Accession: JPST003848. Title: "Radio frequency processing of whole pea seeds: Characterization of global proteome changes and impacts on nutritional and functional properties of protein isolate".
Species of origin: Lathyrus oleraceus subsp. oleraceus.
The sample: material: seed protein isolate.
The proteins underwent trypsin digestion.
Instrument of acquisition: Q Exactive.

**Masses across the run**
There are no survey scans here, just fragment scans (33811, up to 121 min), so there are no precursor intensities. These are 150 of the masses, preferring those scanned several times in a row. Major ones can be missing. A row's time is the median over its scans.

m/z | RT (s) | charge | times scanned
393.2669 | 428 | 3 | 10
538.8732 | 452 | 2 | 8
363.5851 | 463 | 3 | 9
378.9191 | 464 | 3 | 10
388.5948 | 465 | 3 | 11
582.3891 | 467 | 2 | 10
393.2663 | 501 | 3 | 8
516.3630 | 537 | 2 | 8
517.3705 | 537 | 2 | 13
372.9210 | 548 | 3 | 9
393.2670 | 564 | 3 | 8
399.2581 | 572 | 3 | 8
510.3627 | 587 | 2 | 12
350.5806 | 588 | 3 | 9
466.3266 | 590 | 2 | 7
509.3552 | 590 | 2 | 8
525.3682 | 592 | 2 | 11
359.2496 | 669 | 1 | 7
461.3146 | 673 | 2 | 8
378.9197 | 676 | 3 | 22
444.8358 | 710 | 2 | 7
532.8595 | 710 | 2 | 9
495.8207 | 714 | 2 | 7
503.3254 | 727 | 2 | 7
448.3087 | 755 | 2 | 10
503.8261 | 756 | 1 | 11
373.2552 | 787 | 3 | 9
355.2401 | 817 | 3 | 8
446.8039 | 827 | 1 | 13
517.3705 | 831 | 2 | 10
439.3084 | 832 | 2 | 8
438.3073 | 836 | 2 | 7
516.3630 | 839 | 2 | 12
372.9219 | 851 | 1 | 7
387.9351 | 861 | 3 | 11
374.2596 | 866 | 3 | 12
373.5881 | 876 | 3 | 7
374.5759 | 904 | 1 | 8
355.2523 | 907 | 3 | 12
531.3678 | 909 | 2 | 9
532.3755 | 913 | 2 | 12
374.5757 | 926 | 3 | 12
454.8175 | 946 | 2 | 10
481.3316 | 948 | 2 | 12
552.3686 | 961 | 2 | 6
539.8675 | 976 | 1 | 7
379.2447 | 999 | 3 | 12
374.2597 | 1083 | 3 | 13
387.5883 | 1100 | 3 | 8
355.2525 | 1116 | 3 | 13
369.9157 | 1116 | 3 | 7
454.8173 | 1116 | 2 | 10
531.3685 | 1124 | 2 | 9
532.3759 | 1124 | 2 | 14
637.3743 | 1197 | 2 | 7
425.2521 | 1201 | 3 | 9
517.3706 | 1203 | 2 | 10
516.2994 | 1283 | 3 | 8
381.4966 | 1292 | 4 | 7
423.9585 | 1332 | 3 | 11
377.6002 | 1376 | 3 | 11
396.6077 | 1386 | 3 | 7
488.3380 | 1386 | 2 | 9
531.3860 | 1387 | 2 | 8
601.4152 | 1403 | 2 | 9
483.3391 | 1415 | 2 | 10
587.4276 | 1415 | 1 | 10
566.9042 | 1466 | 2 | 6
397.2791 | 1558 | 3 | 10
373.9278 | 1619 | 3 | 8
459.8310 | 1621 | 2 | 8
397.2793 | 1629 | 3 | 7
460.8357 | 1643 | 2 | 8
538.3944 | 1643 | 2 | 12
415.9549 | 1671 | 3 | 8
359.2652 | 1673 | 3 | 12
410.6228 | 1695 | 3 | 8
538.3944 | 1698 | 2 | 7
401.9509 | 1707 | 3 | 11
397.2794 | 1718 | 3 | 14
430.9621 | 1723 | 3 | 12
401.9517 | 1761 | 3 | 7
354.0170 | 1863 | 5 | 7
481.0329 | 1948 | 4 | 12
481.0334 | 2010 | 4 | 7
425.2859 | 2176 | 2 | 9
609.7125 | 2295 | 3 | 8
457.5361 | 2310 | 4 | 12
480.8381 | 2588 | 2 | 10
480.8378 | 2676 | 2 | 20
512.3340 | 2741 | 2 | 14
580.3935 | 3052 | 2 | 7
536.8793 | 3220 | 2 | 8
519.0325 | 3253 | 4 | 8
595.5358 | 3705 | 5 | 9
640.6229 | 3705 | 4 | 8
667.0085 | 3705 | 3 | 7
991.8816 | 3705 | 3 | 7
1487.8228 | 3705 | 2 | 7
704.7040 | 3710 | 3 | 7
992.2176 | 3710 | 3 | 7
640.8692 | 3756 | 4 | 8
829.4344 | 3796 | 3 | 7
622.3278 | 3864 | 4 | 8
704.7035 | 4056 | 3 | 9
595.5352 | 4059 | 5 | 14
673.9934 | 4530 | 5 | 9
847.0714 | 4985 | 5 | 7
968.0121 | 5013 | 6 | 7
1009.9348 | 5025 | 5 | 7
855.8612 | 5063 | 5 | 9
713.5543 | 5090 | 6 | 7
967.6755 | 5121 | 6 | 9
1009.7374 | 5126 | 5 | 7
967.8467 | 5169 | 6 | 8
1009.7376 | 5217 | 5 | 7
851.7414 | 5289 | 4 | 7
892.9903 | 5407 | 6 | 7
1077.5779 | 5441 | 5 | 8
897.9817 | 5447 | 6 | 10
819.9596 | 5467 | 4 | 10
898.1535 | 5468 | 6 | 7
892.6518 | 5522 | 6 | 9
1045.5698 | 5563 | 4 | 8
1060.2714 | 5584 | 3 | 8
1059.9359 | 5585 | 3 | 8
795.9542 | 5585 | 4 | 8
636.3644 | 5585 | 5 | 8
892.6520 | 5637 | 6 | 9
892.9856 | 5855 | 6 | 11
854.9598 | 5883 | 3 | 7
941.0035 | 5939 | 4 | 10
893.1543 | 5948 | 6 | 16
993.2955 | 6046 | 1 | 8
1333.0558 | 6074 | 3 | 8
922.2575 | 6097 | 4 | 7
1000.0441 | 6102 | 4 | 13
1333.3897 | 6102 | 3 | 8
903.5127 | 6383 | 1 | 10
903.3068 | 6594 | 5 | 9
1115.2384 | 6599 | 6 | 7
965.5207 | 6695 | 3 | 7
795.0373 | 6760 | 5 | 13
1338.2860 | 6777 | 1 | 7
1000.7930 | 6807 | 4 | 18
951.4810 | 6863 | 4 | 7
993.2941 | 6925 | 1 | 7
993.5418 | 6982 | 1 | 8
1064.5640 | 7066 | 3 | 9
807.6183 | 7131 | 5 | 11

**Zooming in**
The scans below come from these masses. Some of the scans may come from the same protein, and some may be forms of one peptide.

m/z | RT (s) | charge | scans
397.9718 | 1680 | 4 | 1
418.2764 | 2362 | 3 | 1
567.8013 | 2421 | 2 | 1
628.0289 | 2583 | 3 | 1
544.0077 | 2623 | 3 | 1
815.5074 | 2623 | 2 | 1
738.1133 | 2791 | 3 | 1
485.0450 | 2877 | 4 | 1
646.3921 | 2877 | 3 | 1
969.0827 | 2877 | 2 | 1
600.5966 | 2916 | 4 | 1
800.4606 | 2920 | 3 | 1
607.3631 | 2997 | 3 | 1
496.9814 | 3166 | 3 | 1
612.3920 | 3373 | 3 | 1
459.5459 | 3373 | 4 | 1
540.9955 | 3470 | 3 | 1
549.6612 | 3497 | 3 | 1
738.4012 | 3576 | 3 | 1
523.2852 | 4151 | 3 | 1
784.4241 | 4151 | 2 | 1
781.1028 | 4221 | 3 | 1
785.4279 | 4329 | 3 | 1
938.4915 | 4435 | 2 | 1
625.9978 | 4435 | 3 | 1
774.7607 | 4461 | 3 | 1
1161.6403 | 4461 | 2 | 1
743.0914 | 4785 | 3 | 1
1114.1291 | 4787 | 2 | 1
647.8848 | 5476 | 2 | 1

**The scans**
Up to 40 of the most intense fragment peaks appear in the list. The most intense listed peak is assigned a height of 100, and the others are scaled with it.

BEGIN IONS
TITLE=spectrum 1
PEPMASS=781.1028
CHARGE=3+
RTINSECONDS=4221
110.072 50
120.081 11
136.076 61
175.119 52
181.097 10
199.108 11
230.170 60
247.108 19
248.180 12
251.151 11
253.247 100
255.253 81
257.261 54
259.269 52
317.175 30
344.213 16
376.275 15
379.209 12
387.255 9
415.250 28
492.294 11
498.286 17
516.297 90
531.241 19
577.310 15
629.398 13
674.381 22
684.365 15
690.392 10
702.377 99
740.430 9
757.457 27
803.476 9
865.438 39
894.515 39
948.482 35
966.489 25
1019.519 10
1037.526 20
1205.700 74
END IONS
Assignment: [+229.1629]-NATWYTAVPTIHQIILDR - very high
Interpreted peaks: [(175.119, "y1"), (629.398, "y5"), (757.457, "y6"), (894.515, "y7"), (1205.700, "y10"), (344.213, "b1"), (415.250, "b2"), (516.297, "b3"), (702.377, "b4"), (865.438, "b5"), (966.489, "b6"), (1037.526, "b7"), (740.430, "y6-NH3"), (498.286, "b3-H2O"), (684.365, "b4-H2O"), (948.482, "b6-H2O"), (1019.519, "b7-H2O"), (387.255, "a2"), (674.381, "a4"), (181.097, "PT-H2O internal"), (199.108, "PT internal"), (251.151, "IH internal"), (379.209, "IHQ internal"), (492.294, "IHQI internal"), (577.310, "PTIHQ internal"), (690.392, "PTIHQI internal"), (110.072, "imm. H"), (136.076, "imm. Y"), (230.170, "whole tag")]

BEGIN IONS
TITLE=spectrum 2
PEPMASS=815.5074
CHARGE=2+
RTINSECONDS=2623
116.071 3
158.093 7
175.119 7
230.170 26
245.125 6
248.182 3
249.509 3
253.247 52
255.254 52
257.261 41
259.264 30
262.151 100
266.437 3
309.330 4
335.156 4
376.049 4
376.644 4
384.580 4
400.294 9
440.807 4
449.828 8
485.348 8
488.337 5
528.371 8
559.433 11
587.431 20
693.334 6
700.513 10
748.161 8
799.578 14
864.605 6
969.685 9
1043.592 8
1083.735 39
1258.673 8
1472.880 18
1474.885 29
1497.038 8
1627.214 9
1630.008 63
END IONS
Assignment: [+229.1629]-K[+229.1629]LVVANIGDSR - very high
Interpreted peaks: [(175.119, "y1"), (262.151, "y2"), (1043.592, "y10"), (587.431, "b1"), (700.513, "b2"), (799.578, "b3"), (969.685, "b5"), (485.348, "b5++"), (1083.735, "b6"), (158.093, "y1-NH3"), (245.125, "y2-NH3"), (559.433, "a1"), (1630.008, "precursor"), (230.170, "whole tag")]

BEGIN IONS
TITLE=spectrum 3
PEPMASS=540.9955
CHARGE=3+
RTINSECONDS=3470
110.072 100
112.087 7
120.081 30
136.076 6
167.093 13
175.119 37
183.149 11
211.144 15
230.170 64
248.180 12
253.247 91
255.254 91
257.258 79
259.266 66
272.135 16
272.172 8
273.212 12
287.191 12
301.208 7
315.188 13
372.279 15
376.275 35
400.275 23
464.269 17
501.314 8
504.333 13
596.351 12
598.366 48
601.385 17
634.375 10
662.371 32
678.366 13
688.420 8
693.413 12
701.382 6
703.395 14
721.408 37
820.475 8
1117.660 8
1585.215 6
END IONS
Assignment: [+229.1629]-AYLGSVLSPQK[+229.1629] - very high
Interpreted peaks: [(376.275, "y1"), (504.333, "y2"), (601.385, "y3"), (688.420, "y4"), (301.208, "b1"), (464.269, "b2"), (634.375, "b4"), (721.408, "b5"), (820.475, "b6"), (703.395, "b5-H2O"), (273.212, "a1"), (693.413, "a5"), (136.076, "imm. Y"), (230.170, "whole tag")]

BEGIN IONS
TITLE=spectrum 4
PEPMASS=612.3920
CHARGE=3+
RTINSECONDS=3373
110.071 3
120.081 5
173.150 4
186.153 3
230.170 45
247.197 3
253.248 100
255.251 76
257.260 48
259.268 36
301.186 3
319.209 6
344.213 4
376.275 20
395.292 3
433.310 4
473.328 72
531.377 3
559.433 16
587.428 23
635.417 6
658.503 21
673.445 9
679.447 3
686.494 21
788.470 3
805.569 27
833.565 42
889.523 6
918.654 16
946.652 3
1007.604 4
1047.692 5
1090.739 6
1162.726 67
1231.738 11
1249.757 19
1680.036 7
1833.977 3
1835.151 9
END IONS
Assignment: [+229.1629]-K[+229.1629]VFITDSLPK[+229.1629] - very high
Interpreted peaks: [(376.275, "y1"), (473.328, "y2"), (673.445, "y4"), (788.470, "y5"), (889.523, "y6"), (587.428, "b1"), (686.494, "b2"), (833.565, "b3"), (946.652, "b4"), (1047.692, "b5"), (1162.726, "b6"), (1249.757, "b7"), (1231.738, "b7-H2O"), (559.433, "a1"), (658.503, "a2"), (805.569, "a3"), (918.654, "a4"), (1835.151, "precursor"), (120.081, "imm. F"), (230.170, "whole tag")]

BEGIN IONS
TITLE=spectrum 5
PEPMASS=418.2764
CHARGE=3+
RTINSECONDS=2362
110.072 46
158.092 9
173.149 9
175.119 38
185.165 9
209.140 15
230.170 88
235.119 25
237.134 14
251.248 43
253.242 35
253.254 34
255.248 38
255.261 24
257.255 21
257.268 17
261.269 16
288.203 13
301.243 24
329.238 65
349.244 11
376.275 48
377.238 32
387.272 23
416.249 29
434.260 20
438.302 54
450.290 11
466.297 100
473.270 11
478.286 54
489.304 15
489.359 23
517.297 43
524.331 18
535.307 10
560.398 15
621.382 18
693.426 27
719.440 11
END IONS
Assignment: [+229.1629]-VHLNALK[+229.1629] - moderate
Interpreted peaks: [(376.275, "y1"), (489.359, "y2"), (560.398, "y3"), (329.238, "b1"), (466.297, "b2"), (693.426, "b4"), (301.243, "a1"), (438.302, "a2"), (110.072, "imm. H"), (230.170, "whole tag")]

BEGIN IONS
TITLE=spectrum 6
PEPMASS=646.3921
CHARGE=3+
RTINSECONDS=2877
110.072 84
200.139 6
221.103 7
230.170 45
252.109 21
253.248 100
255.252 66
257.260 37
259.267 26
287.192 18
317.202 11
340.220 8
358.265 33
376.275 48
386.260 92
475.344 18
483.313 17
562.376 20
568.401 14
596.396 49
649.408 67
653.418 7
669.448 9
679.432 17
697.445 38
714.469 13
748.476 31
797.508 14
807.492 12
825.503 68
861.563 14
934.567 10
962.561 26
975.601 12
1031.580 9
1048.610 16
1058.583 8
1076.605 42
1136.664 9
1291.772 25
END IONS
Assignment: [+229.1629]-GVPLTQHNLVSSVK[+229.1629] - very high
Interpreted peaks: [(376.275, "y1"), (475.344, "y2"), (562.376, "y3"), (649.408, "y4"), (748.476, "y5"), (861.563, "y6"), (975.601, "y7"), (287.192, "b1"), (386.260, "b2"), (483.313, "b3"), (596.396, "b4"), (697.445, "b5"), (825.503, "b6"), (962.561, "b7"), (1076.605, "b8"), (679.432, "b5-H2O"), (807.492, "b6-H2O"), (358.265, "a2"), (568.401, "a4"), (669.448, "a5"), (797.508, "a6"), (934.567, "a7"), (1048.610, "a8"), (252.109, "HN internal"), (110.072, "imm. H"), (230.170, "whole tag")]

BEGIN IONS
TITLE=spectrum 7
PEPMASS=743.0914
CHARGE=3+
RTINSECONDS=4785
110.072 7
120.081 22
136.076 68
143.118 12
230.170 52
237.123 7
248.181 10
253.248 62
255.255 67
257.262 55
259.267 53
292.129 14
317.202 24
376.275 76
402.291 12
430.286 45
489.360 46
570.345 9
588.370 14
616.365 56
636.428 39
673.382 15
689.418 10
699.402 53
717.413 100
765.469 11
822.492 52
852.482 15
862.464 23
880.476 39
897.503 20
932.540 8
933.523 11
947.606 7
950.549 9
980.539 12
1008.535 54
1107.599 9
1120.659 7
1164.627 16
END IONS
Assignment: [+229.1629]-SLWTYQVGLQGEFLK[+229.1629] - very high
Interpreted peaks: [(376.275, "y1"), (489.360, "y2"), (636.428, "y3"), (765.469, "y4"), (822.492, "y5"), (950.549, "y6"), (1120.659, "y8"), (317.202, "b1"), (430.286, "b2"), (616.365, "b3"), (717.413, "b4"), (880.476, "b5"), (1008.535, "b6"), (1107.599, "b7"), (1164.627, "b8"), (932.540, "y6-H2O"), (933.523, "y6-NH3"), (699.402, "b4-H2O"), (862.464, "b5-H2O"), (402.291, "a2"), (588.370, "a3"), (689.418, "a4"), (852.482, "a5"), (980.539, "a6"), (292.129, "YQ internal"), (120.081, "imm. F"), (136.076, "imm. Y"), (230.170, "whole tag")]

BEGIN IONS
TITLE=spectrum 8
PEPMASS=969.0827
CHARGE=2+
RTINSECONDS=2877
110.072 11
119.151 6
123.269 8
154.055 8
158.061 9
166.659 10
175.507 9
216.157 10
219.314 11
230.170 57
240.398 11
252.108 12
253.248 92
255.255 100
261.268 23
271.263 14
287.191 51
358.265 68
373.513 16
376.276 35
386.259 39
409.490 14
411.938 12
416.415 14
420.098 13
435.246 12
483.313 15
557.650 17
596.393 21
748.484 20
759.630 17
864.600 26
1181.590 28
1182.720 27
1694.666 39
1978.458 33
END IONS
The same neutral mass as scan 6, at another charge and at about the same time. The peaks in common include scan 6's b1, b2, b3, b4, y1 and y5.
Assignment: [+229.1629]-GVPLTQHNLVSSVK[+229.1629] - high
Interpreted peaks: [(376.276, "y1"), (748.484, "y5"), (287.191, "b1"), (386.259, "b2"), (483.313, "b3"), (596.393, "b4"), (358.265, "a2"), (110.072, "imm. H"), (230.170, "whole tag")]

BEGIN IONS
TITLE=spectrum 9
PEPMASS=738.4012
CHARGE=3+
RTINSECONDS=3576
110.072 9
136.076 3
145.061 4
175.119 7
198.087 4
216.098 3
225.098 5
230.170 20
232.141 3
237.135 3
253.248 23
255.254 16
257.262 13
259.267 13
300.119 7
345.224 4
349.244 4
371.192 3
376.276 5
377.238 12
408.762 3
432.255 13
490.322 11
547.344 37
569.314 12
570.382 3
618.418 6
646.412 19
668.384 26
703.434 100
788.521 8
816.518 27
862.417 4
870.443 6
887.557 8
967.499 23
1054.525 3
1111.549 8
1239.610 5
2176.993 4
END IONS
Assignment: [+229.1629]-FLGVGLASGAGSPSDVHSLGR - very high
Interpreted peaks: [(175.119, "y1"), (232.141, "y2"), (345.224, "y3"), (432.255, "y4"), (569.314, "y5"), (668.384, "y6"), (870.443, "y8"), (967.499, "y9"), (1054.525, "y10"), (1111.549, "y11"), (1239.610, "y13"), (377.238, "b1"), (490.322, "b2"), (547.344, "b3"), (646.412, "b4"), (703.434, "b5"), (816.518, "b6"), (887.557, "b7"), (349.244, "a1"), (618.418, "a4"), (788.521, "a6"), (145.061, "SG internal"), (198.087, "ASG-H2O internal"), (216.098, "ASG internal"), (225.098, "HS internal"), (237.135, "VH internal"), (300.119, "PSD internal"), (110.072, "imm. H"), (230.170, "whole tag")]

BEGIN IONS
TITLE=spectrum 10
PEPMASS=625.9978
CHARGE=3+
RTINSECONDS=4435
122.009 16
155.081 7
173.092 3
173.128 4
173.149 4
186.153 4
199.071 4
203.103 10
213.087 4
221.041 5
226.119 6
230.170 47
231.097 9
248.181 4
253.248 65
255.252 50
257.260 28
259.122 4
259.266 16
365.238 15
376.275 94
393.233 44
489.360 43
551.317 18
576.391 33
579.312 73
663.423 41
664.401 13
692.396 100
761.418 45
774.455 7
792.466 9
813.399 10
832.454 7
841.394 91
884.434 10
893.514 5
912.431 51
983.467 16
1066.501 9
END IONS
Assignment: [+229.1629]-YWLC[+45.9877]AATESSIK[+229.1629] - high
Interpreted peaks: [(376.275, "y1"), (489.360, "y2"), (576.391, "y3"), (663.423, "y4"), (792.466, "y5"), (893.514, "y6"), (393.233, "b1"), (579.312, "b2"), (692.396, "b3"), (841.394, "b4"), (912.431, "b5"), (983.467, "b6"), (774.455, "y5-H2O"), (1066.501, "b7-H2O"), (365.238, "a1"), (551.317, "a2"), (664.401, "a3"), (813.399, "a4"), (884.434, "a5"), (155.081, "AT-H2O internal"), (173.092, "AT internal"), (203.103, "TE-CO internal"), (213.087, "TE-H2O internal"), (221.041, "C[+45.9877]A internal"), (231.097, "TE internal"), (230.170, "whole tag")]

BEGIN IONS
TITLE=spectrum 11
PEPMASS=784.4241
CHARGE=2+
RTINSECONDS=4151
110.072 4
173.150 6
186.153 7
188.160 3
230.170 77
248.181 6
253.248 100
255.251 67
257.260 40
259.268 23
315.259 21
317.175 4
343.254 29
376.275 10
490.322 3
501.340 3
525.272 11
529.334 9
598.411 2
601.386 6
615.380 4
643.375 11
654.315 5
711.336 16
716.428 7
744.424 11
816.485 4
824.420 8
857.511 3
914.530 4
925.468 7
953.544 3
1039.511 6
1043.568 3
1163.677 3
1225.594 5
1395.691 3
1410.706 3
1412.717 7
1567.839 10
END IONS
Assignment: [+229.1629]-LWNTLGEC[+45.9877]K[+229.1629] - high
Interpreted peaks: [(376.275, "y1"), (525.272, "y2"), (654.315, "y3"), (711.336, "y4"), (824.420, "y5"), (925.468, "y6"), (1039.511, "y7"), (1225.594, "y8"), (343.254, "b1"), (529.334, "b2"), (643.375, "b3"), (744.424, "b4"), (857.511, "b5"), (914.530, "b6"), (1043.568, "b7"), (315.259, "a1"), (501.340, "a2"), (615.380, "a3"), (716.428, "a4"), (1567.839, "precursor"), (230.170, "whole tag")]
Further peaks fit a co-eluting peptide: [+229.1629]-AIAIMSHPIPSTNDSQSVQVILPQK[+229.1629], 4+, precursor 783.95. Ions: b4 598.411, y3 601.386, b6 816.485, b7 953.544, b9 1163.677

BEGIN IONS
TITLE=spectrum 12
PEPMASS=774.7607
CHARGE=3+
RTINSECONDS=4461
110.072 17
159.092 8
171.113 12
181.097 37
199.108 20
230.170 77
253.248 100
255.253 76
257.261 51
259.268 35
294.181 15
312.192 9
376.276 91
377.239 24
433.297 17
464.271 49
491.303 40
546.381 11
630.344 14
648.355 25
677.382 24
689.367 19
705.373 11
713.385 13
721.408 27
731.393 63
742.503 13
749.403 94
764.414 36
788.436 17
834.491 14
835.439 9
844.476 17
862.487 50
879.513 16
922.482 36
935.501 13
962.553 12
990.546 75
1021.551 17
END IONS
Assignment: [+229.1629]-FSPSTLQPTIVSASWDK[+229.1629] - very high
Interpreted peaks: [(376.276, "y1"), (491.303, "y2"), (677.382, "y3"), (764.414, "y4"), (922.482, "y6"), (1021.551, "y7"), (377.239, "b1"), (464.271, "b2"), (648.355, "b4"), (749.403, "b5"), (862.487, "b6"), (990.546, "b7"), (630.344, "b4-H2O"), (731.393, "b5-H2O"), (844.476, "b6-H2O"), (721.408, "a5"), (834.491, "a6"), (962.553, "a7"), (171.113, "PT-CO internal"), (181.097, "PT-H2O internal"), (199.108, "PT internal"), (294.181, "PTI-H2O internal"), (312.192, "PTI internal"), (159.092, "imm. W"), (230.170, "whole tag")]

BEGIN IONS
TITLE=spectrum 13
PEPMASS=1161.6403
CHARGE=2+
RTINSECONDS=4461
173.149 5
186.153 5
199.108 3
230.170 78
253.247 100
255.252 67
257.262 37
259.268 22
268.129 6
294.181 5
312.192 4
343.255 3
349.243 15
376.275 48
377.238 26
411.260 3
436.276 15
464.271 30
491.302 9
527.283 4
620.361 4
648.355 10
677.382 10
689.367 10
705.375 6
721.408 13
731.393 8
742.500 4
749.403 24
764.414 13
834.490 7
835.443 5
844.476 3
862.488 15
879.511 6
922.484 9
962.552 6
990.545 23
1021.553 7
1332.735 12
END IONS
Same neutral mass as scan 12, in a different charge state and at about the same time. Shared peaks include scan 12's b6, b7, y1, y2, y3, y4, y6 and y7.
Assignment: [+229.1629]-FSPSTLQPTIVSASWDK[+229.1629] - very high
Interpreted peaks: [(376.275, "y1"), (491.302, "y2"), (677.382, "y3"), (764.414, "y4"), (835.443, "y5"), (922.484, "y6"), (1021.553, "y7"), (1332.735, "y10"), (377.238, "b1"), (464.271, "b2"), (648.355, "b4"), (749.403, "b5"), (862.488, "b6"), (990.545, "b7"), (731.393, "b5-H2O"), (844.476, "b6-H2O"), (349.243, "a1"), (436.276, "a2"), (620.361, "a4"), (721.408, "a5"), (834.490, "a6"), (962.552, "a7"), (199.108, "PT internal"), (294.181, "PTI-H2O internal"), (312.192, "PTI internal"), (411.260, "PTIV internal"), (527.283, "PSTLQ internal"), (230.170, "whole tag")]

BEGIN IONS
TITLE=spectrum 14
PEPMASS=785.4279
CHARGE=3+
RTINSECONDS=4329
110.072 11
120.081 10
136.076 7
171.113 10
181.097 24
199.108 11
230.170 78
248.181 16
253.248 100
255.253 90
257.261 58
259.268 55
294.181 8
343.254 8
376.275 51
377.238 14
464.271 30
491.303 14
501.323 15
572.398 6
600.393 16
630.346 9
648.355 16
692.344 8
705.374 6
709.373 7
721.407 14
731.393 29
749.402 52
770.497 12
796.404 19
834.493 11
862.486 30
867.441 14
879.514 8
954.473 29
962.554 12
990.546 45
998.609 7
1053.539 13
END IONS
Relative to scan 13, the neutral mass is about 32.00 Da heavier. Shared peaks include scan 13's b1, b2, b4, b5, b6, b7, y1 and y2. Moved by the same mass: scan 13's y3 to 709.373, y4 to 796.404, y5 to 867.441, y6 to 954.473, y7 to 1053.539.
Assignment: [+229.1629]-FSPSTLQPTIVSASW[+31.9898]DK[+229.1629] - high
Interpreted peaks: [(376.275, "y1"), (491.303, "y2"), (709.373, "y3"), (796.404, "y4"), (867.441, "y5"), (954.473, "y6"), (1053.539, "y7"), (377.238, "b1"), (464.271, "b2"), (648.355, "b4"), (749.402, "b5"), (862.486, "b6"), (990.546, "b7"), (692.344, "y3-NH3"), (630.346, "b4-H2O"), (731.393, "b5-H2O"), (721.407, "a5"), (834.493, "a6"), (962.554, "a7"), (120.081, "imm. F"), (230.170, "whole tag")]

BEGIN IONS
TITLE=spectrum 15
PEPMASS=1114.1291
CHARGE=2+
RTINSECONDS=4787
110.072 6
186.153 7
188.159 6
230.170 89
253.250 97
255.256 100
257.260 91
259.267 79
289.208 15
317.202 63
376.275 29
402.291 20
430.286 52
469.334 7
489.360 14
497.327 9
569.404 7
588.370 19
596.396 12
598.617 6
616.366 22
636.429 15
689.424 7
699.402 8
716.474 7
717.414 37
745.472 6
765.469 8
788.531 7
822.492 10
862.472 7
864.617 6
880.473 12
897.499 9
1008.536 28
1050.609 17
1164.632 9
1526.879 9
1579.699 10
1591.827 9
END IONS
Same neutral mass as scan 7, in a different charge state and at about the same time. Recurring here: that scan's b5, b6, b8, y1, y2, y3, y4 and y5.
Assignment: [+229.1629]-SLWTYQVGLQGEFLK[+229.1629] - very high
Interpreted peaks: [(376.275, "y1"), (489.360, "y2"), (636.429, "y3"), (765.469, "y4"), (822.492, "y5"), (317.202, "b1"), (430.286, "b2"), (616.366, "b3"), (717.414, "b4"), (880.473, "b5"), (1008.536, "b6"), (1164.632, "b8"), (1591.827, "b12"), (699.402, "b4-H2O"), (862.472, "b5-H2O"), (289.208, "a1"), (402.291, "a2"), (588.370, "a3"), (230.170, "whole tag")]

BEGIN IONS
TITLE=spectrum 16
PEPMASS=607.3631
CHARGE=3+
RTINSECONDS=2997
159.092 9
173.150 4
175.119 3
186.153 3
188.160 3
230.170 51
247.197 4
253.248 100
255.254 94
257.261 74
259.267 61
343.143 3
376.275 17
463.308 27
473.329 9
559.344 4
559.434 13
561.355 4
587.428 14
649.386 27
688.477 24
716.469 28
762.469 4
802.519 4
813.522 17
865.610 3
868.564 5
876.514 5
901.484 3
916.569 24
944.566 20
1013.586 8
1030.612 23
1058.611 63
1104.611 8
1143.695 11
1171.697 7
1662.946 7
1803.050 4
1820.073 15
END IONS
Assignment: [+229.1629]-K[+229.1629]EPMNIWSK[+229.1629] - very high
Interpreted peaks: [(376.275, "y1"), (463.308, "y2"), (649.386, "y3"), (762.469, "y4"), (876.514, "y5"), (1104.611, "y7"), (587.428, "b1"), (716.469, "b2"), (813.522, "b3"), (944.566, "b4"), (1058.611, "b5"), (1171.697, "b6"), (559.434, "a1"), (688.477, "a2"), (916.569, "a4"), (1030.612, "a5"), (1143.695, "a6"), (1820.073, "precursor"), (343.143, "PMN internal"), (159.092, "imm. W"), (230.170, "whole tag")]

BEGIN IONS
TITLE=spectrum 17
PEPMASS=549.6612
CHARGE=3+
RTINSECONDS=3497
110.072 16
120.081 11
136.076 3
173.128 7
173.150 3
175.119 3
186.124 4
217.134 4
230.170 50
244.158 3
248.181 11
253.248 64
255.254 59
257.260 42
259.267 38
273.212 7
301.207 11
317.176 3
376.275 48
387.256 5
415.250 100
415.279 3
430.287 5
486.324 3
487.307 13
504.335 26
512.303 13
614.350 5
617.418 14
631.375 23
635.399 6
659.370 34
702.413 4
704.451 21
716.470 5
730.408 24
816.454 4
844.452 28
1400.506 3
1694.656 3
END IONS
Assignment: [+229.1629]-ANPFANVSLQK[+229.1629] - very high
Interpreted peaks: [(376.275, "y1"), (504.335, "y2"), (617.418, "y3"), (704.451, "y4"), (301.207, "b1"), (415.250, "b2"), (512.303, "b3"), (659.370, "b4"), (730.408, "b5"), (844.452, "b6"), (486.324, "y2-H2O"), (487.307, "y2-NH3"), (244.158, "y2-NH3++"), (273.212, "a1"), (387.256, "a2"), (631.375, "a4"), (702.413, "a5"), (816.454, "a6"), (120.081, "imm. F"), (230.170, "whole tag")]

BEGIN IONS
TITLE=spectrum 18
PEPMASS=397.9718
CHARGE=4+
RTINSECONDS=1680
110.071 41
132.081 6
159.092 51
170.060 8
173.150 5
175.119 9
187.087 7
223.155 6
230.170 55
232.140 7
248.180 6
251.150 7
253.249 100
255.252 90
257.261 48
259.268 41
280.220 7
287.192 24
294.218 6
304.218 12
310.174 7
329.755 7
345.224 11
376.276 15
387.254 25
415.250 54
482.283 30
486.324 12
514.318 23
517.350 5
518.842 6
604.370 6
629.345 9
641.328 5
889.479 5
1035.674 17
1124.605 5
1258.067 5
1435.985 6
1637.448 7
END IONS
Assignment: [+229.1629]-GQVWVNGHHIGR - very high
Interpreted peaks: [(175.119, "y1"), (232.140, "y2"), (345.224, "y3"), (482.283, "y4"), (310.174, "y5++"), (889.479, "y8"), (287.192, "b1"), (415.250, "b2"), (514.318, "b3"), (387.254, "a2"), (486.324, "a3"), (110.071, "imm. H"), (159.092, "imm. W"), (230.170, "whole tag")]

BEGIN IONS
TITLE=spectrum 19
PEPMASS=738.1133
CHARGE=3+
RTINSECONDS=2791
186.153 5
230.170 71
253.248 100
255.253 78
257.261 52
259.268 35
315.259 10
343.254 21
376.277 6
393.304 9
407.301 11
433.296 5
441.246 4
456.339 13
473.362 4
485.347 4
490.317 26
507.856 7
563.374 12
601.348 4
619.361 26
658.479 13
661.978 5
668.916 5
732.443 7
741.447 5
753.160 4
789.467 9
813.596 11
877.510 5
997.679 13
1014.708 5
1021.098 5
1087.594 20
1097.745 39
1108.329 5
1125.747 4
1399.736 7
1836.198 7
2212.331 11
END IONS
Assignment: [+229.1629]-LLK[+229.1629]PSQPNSGIEGGK[+229.1629] - very high
Interpreted peaks: [(376.277, "y1"), (433.296, "y2"), (490.317, "y3"), (619.361, "y4"), (732.443, "y5"), (789.467, "y6"), (1087.594, "y9"), (1399.736, "y12"), (343.254, "b1"), (456.339, "b2"), (813.596, "b3"), (407.301, "b3++"), (997.679, "b5"), (1125.747, "b6"), (563.374, "b6++"), (668.916, "b8++"), (601.348, "y4-H2O"), (315.259, "a1"), (1097.745, "a6"), (2212.331, "precursor"), (230.170, "whole tag")]

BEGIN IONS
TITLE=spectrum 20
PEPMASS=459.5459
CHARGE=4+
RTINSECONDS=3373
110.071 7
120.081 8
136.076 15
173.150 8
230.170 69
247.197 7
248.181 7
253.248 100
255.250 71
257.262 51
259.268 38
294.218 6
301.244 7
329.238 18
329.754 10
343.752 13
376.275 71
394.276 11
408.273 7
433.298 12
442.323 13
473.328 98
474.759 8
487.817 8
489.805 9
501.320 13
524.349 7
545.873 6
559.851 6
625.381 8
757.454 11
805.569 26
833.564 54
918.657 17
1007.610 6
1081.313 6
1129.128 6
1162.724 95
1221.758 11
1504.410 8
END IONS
Same neutral mass as scan 4, in a different charge state and at about the same time. Shared peaks include scan 4's b3, b6, y1 and y2.
Assignment: [+229.1629]-K[+229.1629]VFITDSLPK[+229.1629] - very high
Interpreted peaks: [(376.275, "y1"), (473.328, "y2"), (294.218, "b1++"), (343.752, "b2++"), (833.564, "b3"), (524.349, "b5++"), (1162.724, "b6"), (625.381, "b7++"), (805.569, "a3"), (120.081, "imm. F"), (230.170, "whole tag")]

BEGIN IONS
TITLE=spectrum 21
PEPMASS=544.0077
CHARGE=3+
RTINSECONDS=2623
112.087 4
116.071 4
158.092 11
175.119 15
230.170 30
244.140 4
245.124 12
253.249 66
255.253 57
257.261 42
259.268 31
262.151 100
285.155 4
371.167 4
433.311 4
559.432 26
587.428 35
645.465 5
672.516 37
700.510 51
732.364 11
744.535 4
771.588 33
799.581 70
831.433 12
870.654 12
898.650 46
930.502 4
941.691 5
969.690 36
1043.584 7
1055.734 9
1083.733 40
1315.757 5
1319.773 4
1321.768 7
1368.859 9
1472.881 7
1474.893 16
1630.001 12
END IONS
Same neutral mass as scan 2, at another charge and at about the same time. Shared peaks include scan 2's b1, b2, b3, b5, b6, y1, y2 and y10.
Assignment: [+229.1629]-K[+229.1629]LVVANIGDSR - very high
Interpreted peaks: [(175.119, "y1"), (262.151, "y2"), (732.364, "y7"), (831.433, "y8"), (930.502, "y9"), (1043.584, "y10"), (587.428, "b1"), (700.510, "b2"), (799.581, "b3"), (898.650, "b4"), (969.690, "b5"), (1083.733, "b6"), (1368.859, "b9"), (158.092, "y1-NH3"), (244.140, "y2-H2O"), (245.124, "y2-NH3"), (559.432, "a1"), (672.516, "a2"), (771.588, "a3"), (870.654, "a4"), (941.691, "a5"), (1055.734, "a6"), (1630.001, "precursor"), (285.155, "VAN internal"), (112.087, "imm. R-NH3"), (230.170, "whole tag")]

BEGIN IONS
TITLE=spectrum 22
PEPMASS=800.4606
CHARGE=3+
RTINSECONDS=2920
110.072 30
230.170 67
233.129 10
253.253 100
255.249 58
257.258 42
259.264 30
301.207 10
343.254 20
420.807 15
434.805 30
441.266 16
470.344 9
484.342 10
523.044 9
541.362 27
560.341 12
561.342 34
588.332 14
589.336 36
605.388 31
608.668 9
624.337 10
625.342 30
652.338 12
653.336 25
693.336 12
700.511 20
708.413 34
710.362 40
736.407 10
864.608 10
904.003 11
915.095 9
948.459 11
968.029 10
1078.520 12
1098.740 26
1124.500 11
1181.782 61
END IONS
Assignment: [+229.1629]-IK[+229.1629]PAVNQIETHPYFQR - very high
Interpreted peaks: [(710.362, "y5"), (948.459, "y7"), (343.254, "b1"), (700.511, "b2"), (434.805, "b4++"), (484.342, "b5++"), (541.362, "b6++"), (605.388, "b7++"), (693.336, "y5-NH3"), (110.072, "imm. H"), (230.170, "whole tag")]

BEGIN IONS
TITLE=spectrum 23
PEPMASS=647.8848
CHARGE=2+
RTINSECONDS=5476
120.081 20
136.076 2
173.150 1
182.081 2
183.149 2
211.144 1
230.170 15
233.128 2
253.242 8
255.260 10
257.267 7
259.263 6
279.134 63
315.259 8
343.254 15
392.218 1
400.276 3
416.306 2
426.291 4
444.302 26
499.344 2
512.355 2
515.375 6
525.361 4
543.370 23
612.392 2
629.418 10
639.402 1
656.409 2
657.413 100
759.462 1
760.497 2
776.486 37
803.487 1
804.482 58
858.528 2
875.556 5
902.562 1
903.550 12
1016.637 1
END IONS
Assignment: [+229.1629]-LTVNFVLPY - very high
Interpreted peaks: [(182.081, "y1"), (279.134, "y2"), (392.218, "y3"), (343.254, "b1"), (444.302, "b2"), (543.370, "b3"), (657.413, "b4"), (804.482, "b5"), (903.550, "b6"), (1016.637, "b7"), (426.291, "b2-H2O"), (525.361, "b3-H2O"), (639.402, "b4-H2O"), (315.259, "a1"), (416.306, "a2"), (515.375, "a3"), (629.418, "a4"), (776.486, "a5"), (875.556, "a6"), (183.149, "LP-CO internal"), (211.144, "LP internal"), (120.081, "imm. F"), (136.076, "imm. Y"), (230.170, "whole tag")]

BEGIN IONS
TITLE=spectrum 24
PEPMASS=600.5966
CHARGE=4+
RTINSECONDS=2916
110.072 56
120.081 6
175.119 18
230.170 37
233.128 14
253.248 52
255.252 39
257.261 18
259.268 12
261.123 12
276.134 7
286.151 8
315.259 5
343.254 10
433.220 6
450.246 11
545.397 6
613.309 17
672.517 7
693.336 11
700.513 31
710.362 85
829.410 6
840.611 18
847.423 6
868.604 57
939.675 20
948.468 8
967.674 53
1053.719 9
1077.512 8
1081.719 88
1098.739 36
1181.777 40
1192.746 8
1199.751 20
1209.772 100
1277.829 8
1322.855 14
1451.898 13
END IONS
Same neutral mass as scan 22, in a different charge state and at about the same time. Shared peaks include scan 22's b1, b2, y5 and y7.
Assignment: [+229.1629]-IK[+229.1629]PAVNQIETHPYFQR - very high
Interpreted peaks: [(175.119, "y1"), (450.246, "y3"), (613.309, "y4"), (710.362, "y5"), (847.423, "y6"), (948.468, "y7"), (1077.512, "y8"), (343.254, "b1"), (700.513, "b2"), (868.604, "b4"), (967.674, "b5"), (1081.719, "b6"), (1209.772, "b7"), (1322.855, "b8"), (1451.898, "b9"), (286.151, "y2-NH3"), (433.220, "y3-NH3"), (693.336, "y5-NH3"), (1192.746, "b7-NH3"), (315.259, "a1"), (672.517, "a2"), (840.611, "a4"), (939.675, "a5"), (1053.719, "a6"), (1181.777, "a7"), (233.128, "PY-CO internal"), (261.123, "PY internal"), (276.134, "FQ internal"), (110.072, "imm. H"), (120.081, "imm. F"), (230.170, "whole tag")]

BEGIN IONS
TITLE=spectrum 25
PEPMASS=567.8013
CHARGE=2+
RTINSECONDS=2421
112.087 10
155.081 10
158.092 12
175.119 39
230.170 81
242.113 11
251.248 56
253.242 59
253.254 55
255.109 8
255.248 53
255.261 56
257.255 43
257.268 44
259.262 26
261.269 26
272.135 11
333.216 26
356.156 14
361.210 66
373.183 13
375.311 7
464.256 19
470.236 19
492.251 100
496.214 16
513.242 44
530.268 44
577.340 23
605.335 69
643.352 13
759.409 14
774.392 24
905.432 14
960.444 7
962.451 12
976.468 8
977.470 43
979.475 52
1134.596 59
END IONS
Assignment: [+229.1629]-MMLPGSNR - very high
Interpreted peaks: [(175.119, "y1"), (530.268, "y5"), (643.352, "y6"), (774.392, "y7"), (361.210, "b1"), (492.251, "b2"), (605.335, "b3"), (759.409, "b5"), (158.092, "y1-NH3"), (272.135, "y2-NH3"), (513.242, "y5-NH3"), (333.216, "a1"), (464.256, "a2"), (577.340, "a3"), (1134.596, "precursor"), (242.113, "PGS internal"), (356.156, "PGSN internal"), (112.087, "imm. R-NH3"), (230.170, "whole tag")]

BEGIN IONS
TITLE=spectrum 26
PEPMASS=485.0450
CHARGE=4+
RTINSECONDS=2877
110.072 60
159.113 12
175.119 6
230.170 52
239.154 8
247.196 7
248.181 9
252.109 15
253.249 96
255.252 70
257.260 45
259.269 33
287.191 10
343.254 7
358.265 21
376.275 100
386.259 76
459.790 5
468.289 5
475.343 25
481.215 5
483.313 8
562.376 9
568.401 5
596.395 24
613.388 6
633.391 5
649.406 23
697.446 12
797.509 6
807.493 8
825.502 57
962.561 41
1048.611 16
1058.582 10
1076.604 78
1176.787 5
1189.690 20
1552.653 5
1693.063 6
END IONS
Same neutral mass as scan 8, in a different charge state and at about the same time. The peaks in common include scan 8's b1, b2, b3, b4 and y1.
Assignment: [+229.1629]-GVPLTQHNLVSSVK[+229.1629] - very high
Interpreted peaks: [(376.275, "y1"), (475.343, "y2"), (562.376, "y3"), (649.406, "y4"), (287.191, "b1"), (386.259, "b2"), (483.313, "b3"), (596.395, "b4"), (697.446, "b5"), (825.502, "b6"), (962.561, "b7"), (1076.604, "b8"), (1189.690, "b9"), (807.493, "b6-H2O"), (358.265, "a2"), (568.401, "a4"), (797.509, "a6"), (1048.611, "a8"), (252.109, "HN internal"), (481.215, "TQHN internal"), (110.072, "imm. H"), (230.170, "whole tag")]

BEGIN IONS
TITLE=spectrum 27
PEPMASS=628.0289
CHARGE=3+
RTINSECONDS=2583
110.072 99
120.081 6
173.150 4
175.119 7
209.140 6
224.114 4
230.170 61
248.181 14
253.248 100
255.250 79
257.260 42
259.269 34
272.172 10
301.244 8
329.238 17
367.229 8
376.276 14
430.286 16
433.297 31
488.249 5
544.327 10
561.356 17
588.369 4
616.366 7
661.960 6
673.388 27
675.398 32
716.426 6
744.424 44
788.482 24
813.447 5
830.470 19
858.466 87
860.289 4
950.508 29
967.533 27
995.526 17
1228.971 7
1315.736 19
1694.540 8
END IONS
Assignment: [+229.1629]-VTWGANHVINQGK[+229.1629] - very high
Interpreted peaks: [(376.276, "y1"), (433.297, "y2"), (561.356, "y3"), (675.398, "y4"), (788.482, "y5"), (329.238, "b1"), (430.286, "b2"), (616.366, "b3"), (673.388, "b4"), (744.424, "b5"), (858.466, "b6"), (995.526, "b7"), (544.327, "y3-NH3"), (301.244, "a1"), (588.369, "a3"), (716.426, "a5"), (830.470, "a6"), (967.533, "a7"), (110.072, "imm. H"), (230.170, "whole tag")]

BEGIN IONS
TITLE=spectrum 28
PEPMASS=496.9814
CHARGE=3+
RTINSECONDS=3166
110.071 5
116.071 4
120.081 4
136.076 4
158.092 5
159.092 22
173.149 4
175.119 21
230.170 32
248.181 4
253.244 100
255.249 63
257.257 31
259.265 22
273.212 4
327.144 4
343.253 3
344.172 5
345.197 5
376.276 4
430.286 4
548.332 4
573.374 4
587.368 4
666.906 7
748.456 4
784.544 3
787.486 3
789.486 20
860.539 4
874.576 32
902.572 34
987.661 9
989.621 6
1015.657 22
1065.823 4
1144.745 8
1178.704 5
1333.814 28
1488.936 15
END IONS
Assignment: [+229.1629]-DK[+229.1629]SIILWR - very high
Interpreted peaks: [(175.119, "y1"), (587.368, "y4"), (787.486, "y6"), (1144.745, "y7"), (345.197, "b1"), (789.486, "b3"), (902.572, "b4"), (1015.657, "b5"), (158.092, "y1-NH3"), (344.172, "y2-NH3"), (874.576, "a4"), (987.661, "a5"), (1488.936, "precursor"), (159.092, "imm. W"), (230.170, "whole tag")]

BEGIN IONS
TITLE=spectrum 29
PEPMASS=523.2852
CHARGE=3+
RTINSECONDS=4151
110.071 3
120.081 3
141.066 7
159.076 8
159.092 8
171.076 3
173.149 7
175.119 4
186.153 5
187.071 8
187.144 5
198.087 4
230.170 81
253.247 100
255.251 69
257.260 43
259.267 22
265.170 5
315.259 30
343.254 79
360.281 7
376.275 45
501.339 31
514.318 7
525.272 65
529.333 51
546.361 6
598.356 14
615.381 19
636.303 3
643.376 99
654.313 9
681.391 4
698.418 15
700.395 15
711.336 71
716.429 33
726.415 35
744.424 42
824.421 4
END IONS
The same neutral mass as scan 11, at another charge and at about the same time. Recurring here: that scan's b2, b3, b4, y1, y2, y3, y4 and y5.
Assignment: [+229.1629]-LWNTLGEC[+45.9877]K[+229.1629] - high
Interpreted peaks: [(376.275, "y1"), (525.272, "y2"), (654.313, "y3"), (711.336, "y4"), (824.421, "y5"), (343.254, "b1"), (529.333, "b2"), (643.376, "b3"), (744.424, "b4"), (636.303, "y3-H2O"), (726.415, "b4-H2O"), (315.259, "a1"), (501.339, "a2"), (615.381, "a3"), (716.429, "a4"), (159.076, "GE-CO internal"), (187.071, "GE internal"), (159.092, "imm. W"), (230.170, "whole tag")]

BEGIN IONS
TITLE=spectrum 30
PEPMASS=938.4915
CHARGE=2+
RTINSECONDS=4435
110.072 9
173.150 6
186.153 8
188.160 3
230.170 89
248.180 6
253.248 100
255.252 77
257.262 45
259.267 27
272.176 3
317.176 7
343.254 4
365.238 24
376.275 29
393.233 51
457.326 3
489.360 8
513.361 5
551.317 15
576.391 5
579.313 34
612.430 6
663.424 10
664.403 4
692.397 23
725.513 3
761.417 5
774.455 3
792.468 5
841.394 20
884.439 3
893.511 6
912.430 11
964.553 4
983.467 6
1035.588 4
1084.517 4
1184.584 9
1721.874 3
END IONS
Same neutral mass as scan 10, at another charge and at about the same time. Recurring here: scan 10's b5, b6, y1, y2, y3, y4, y5 and y6.
Assignment: [+229.1629]-YWLC[+45.9877]AATESSIK[+229.1629] - high
Interpreted peaks: [(376.275, "y1"), (489.360, "y2"), (576.391, "y3"), (663.424, "y4"), (792.468, "y5"), (893.511, "y6"), (964.553, "y7"), (1035.588, "y8"), (1184.584, "y9"), (393.233, "b1"), (579.313, "b2"), (692.397, "b3"), (841.394, "b4"), (912.430, "b5"), (983.467, "b6"), (1084.517, "b7"), (774.455, "y5-H2O"), (365.238, "a1"), (551.317, "a2"), (664.403, "a3"), (884.439, "a5"), (230.170, "whole tag")]

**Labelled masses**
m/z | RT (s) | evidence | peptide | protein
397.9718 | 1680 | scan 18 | [+229.1629]-GQVWVNGHHIGR | Beta-galactosidase (A0A9D4VLY0)
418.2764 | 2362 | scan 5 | [+229.1629]-VHLNALK[+229.1629] (uncertain) | Pumilio 2 (A0A9D5A1C4), if the peptide is right
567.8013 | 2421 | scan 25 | [+229.1629]-MMLPGSNR | Proteasome subunit alpha type (A0A9D5BHA0)
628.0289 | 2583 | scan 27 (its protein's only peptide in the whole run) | [+229.1629]-VTWGANHVINQGK[+229.1629] | Xyloglucan endotransglucosylase/hydrolase (A0A9D5ASM8) (rests on one peptide)
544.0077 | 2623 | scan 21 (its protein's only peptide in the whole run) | [+229.1629]-K[+229.1629]LVVANIGDSR | protein-serine/threonine phosphatase (A0A9D4XI04) (rests on one peptide)
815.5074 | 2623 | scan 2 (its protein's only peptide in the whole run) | [+229.1629]-K[+229.1629]LVVANIGDSR | protein-serine/threonine phosphatase (A0A9D4XI04) (rests on one peptide)
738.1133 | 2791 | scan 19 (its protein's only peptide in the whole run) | [+229.1629]-LLK[+229.1629]PSQPNSGIEGGK[+229.1629] | Proteasome assembly chaperone 2 (A0A9D4VWW1) (rests on one peptide)
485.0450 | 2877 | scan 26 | [+229.1629]-GVPLTQHNLVSSVK[+229.1629] | Oxalate--CoA ligase (A0A9D5GWX9)
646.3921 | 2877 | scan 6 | [+229.1629]-GVPLTQHNLVSSVK[+229.1629] | Oxalate--CoA ligase (A0A9D5GWX9)
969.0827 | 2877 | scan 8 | [+229.1629]-GVPLTQHNLVSSVK[+229.1629] | Oxalate--CoA ligase (A0A9D5GWX9)
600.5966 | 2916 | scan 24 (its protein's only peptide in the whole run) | [+229.1629]-IK[+229.1629]PAVNQIETHPYFQR | NADP-dependent D-sorbitol-6-phosphate dehydrogenase (A0A9D4VRL4) (rests on one peptide)
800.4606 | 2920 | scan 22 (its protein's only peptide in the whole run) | [+229.1629]-IK[+229.1629]PAVNQIETHPYFQR | NADP-dependent D-sorbitol-6-phosphate dehydrogenase (A0A9D4VRL4) (rests on one peptide)
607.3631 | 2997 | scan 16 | [+229.1629]-K[+229.1629]EPMNIWSK[+229.1629] | Beta-galactosidase (A0A9D4VLY0)
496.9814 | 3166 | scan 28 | [+229.1629]-DK[+229.1629]SIILWR | Guanine nucleotide-binding protein subunit beta (A0A9D4VEV3)
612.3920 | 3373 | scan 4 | [+229.1629]-K[+229.1629]VFITDSLPK[+229.1629] | Oxalate--CoA ligase (A0A9D5GWX9)
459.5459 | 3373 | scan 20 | [+229.1629]-K[+229.1629]VFITDSLPK[+229.1629] | Oxalate--CoA ligase (A0A9D5GWX9)
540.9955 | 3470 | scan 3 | [+229.1629]-AYLGSVLSPQK[+229.1629] | Pumilio 2 (A0A9D5A1C4)
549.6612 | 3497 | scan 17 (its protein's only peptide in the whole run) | [+229.1629]-ANPFANVSLQK[+229.1629] | Lipoyl-binding domain-containing protein (A0A9D5ADS7) (rests on one peptide)
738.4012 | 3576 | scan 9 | [+229.1629]-FLGVGLASGAGSPSDVHSLGR | Pumilio 2 (A0A9D5A1C4)
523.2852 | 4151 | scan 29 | [+229.1629]-LWNTLGEC[+45.9877]K[+229.1629] | Guanine nucleotide-binding protein subunit beta (A0A9D4VEV3)
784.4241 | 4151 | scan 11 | [+229.1629]-LWNTLGEC[+45.9877]K[+229.1629] | Guanine nucleotide-binding protein subunit beta (A0A9D4VEV3)
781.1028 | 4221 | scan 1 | [+229.1629]-NATWYTAVPTIHQIILDR | Oxalate--CoA ligase (A0A9D5GWX9)
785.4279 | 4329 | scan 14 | [+229.1629]-FSPSTLQPTIVSASW[+31.9898]DK[+229.1629] | Guanine nucleotide-binding protein subunit beta (A0A9D4VEV3)
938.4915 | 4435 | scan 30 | [+229.1629]-YWLC[+45.9877]AATESSIK[+229.1629] | Guanine nucleotide-binding protein subunit beta (A0A9D4VEV3)
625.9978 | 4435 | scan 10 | [+229.1629]-YWLC[+45.9877]AATESSIK[+229.1629] | Guanine nucleotide-binding protein subunit beta (A0A9D4VEV3)
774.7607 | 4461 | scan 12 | [+229.1629]-FSPSTLQPTIVSASWDK[+229.1629] | Guanine nucleotide-binding protein subunit beta (A0A9D4VEV3)
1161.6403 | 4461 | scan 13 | [+229.1629]-FSPSTLQPTIVSASWDK[+229.1629] | Guanine nucleotide-binding protein subunit beta (A0A9D4VEV3)
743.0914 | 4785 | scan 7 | [+229.1629]-SLWTYQVGLQGEFLK[+229.1629] | Beta-galactosidase (A0A9D4VLY0)
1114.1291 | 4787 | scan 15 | [+229.1629]-SLWTYQVGLQGEFLK[+229.1629] | Beta-galactosidase (A0A9D4VLY0)
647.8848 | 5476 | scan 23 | [+229.1629]-LTVNFVLPY | ATP synthase subunit delta', mitochondrial (Q41000)

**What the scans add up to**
- Scans 1, 4, 6, 8, 20 and 26: 3 peptides of Oxalate--CoA ligase (KIW84_012863, A0A9D5GWX9). These scans cover residues 186-199, 260-277 and 493-502 of its 521 residues.
- Scans 3 and 9: 2 peptides of Pumilio 2 (KIW84_075680, A0A9D5A1C4). These scans cover residues 509-529 and 588-598 of its 1036 residues. Scan 5 may belong here too.
- Scans 7, 15, 16 and 18: 3 peptides of Beta-galactosidase (KIW84_071897, A0A9D4VLY0). These scans cover residues 482-490, 620-634 and 683-694 of its 893 residues.
- Scans 10, 11, 12, 13, 14, 28, 29 and 30: 4 peptides of Guanine nucleotide-binding protein subunit beta (KIW84_070133, A0A9D4VEV3). These scans cover residues 37-44, 131-139, 157-173 and 247-258 of its 324 residues.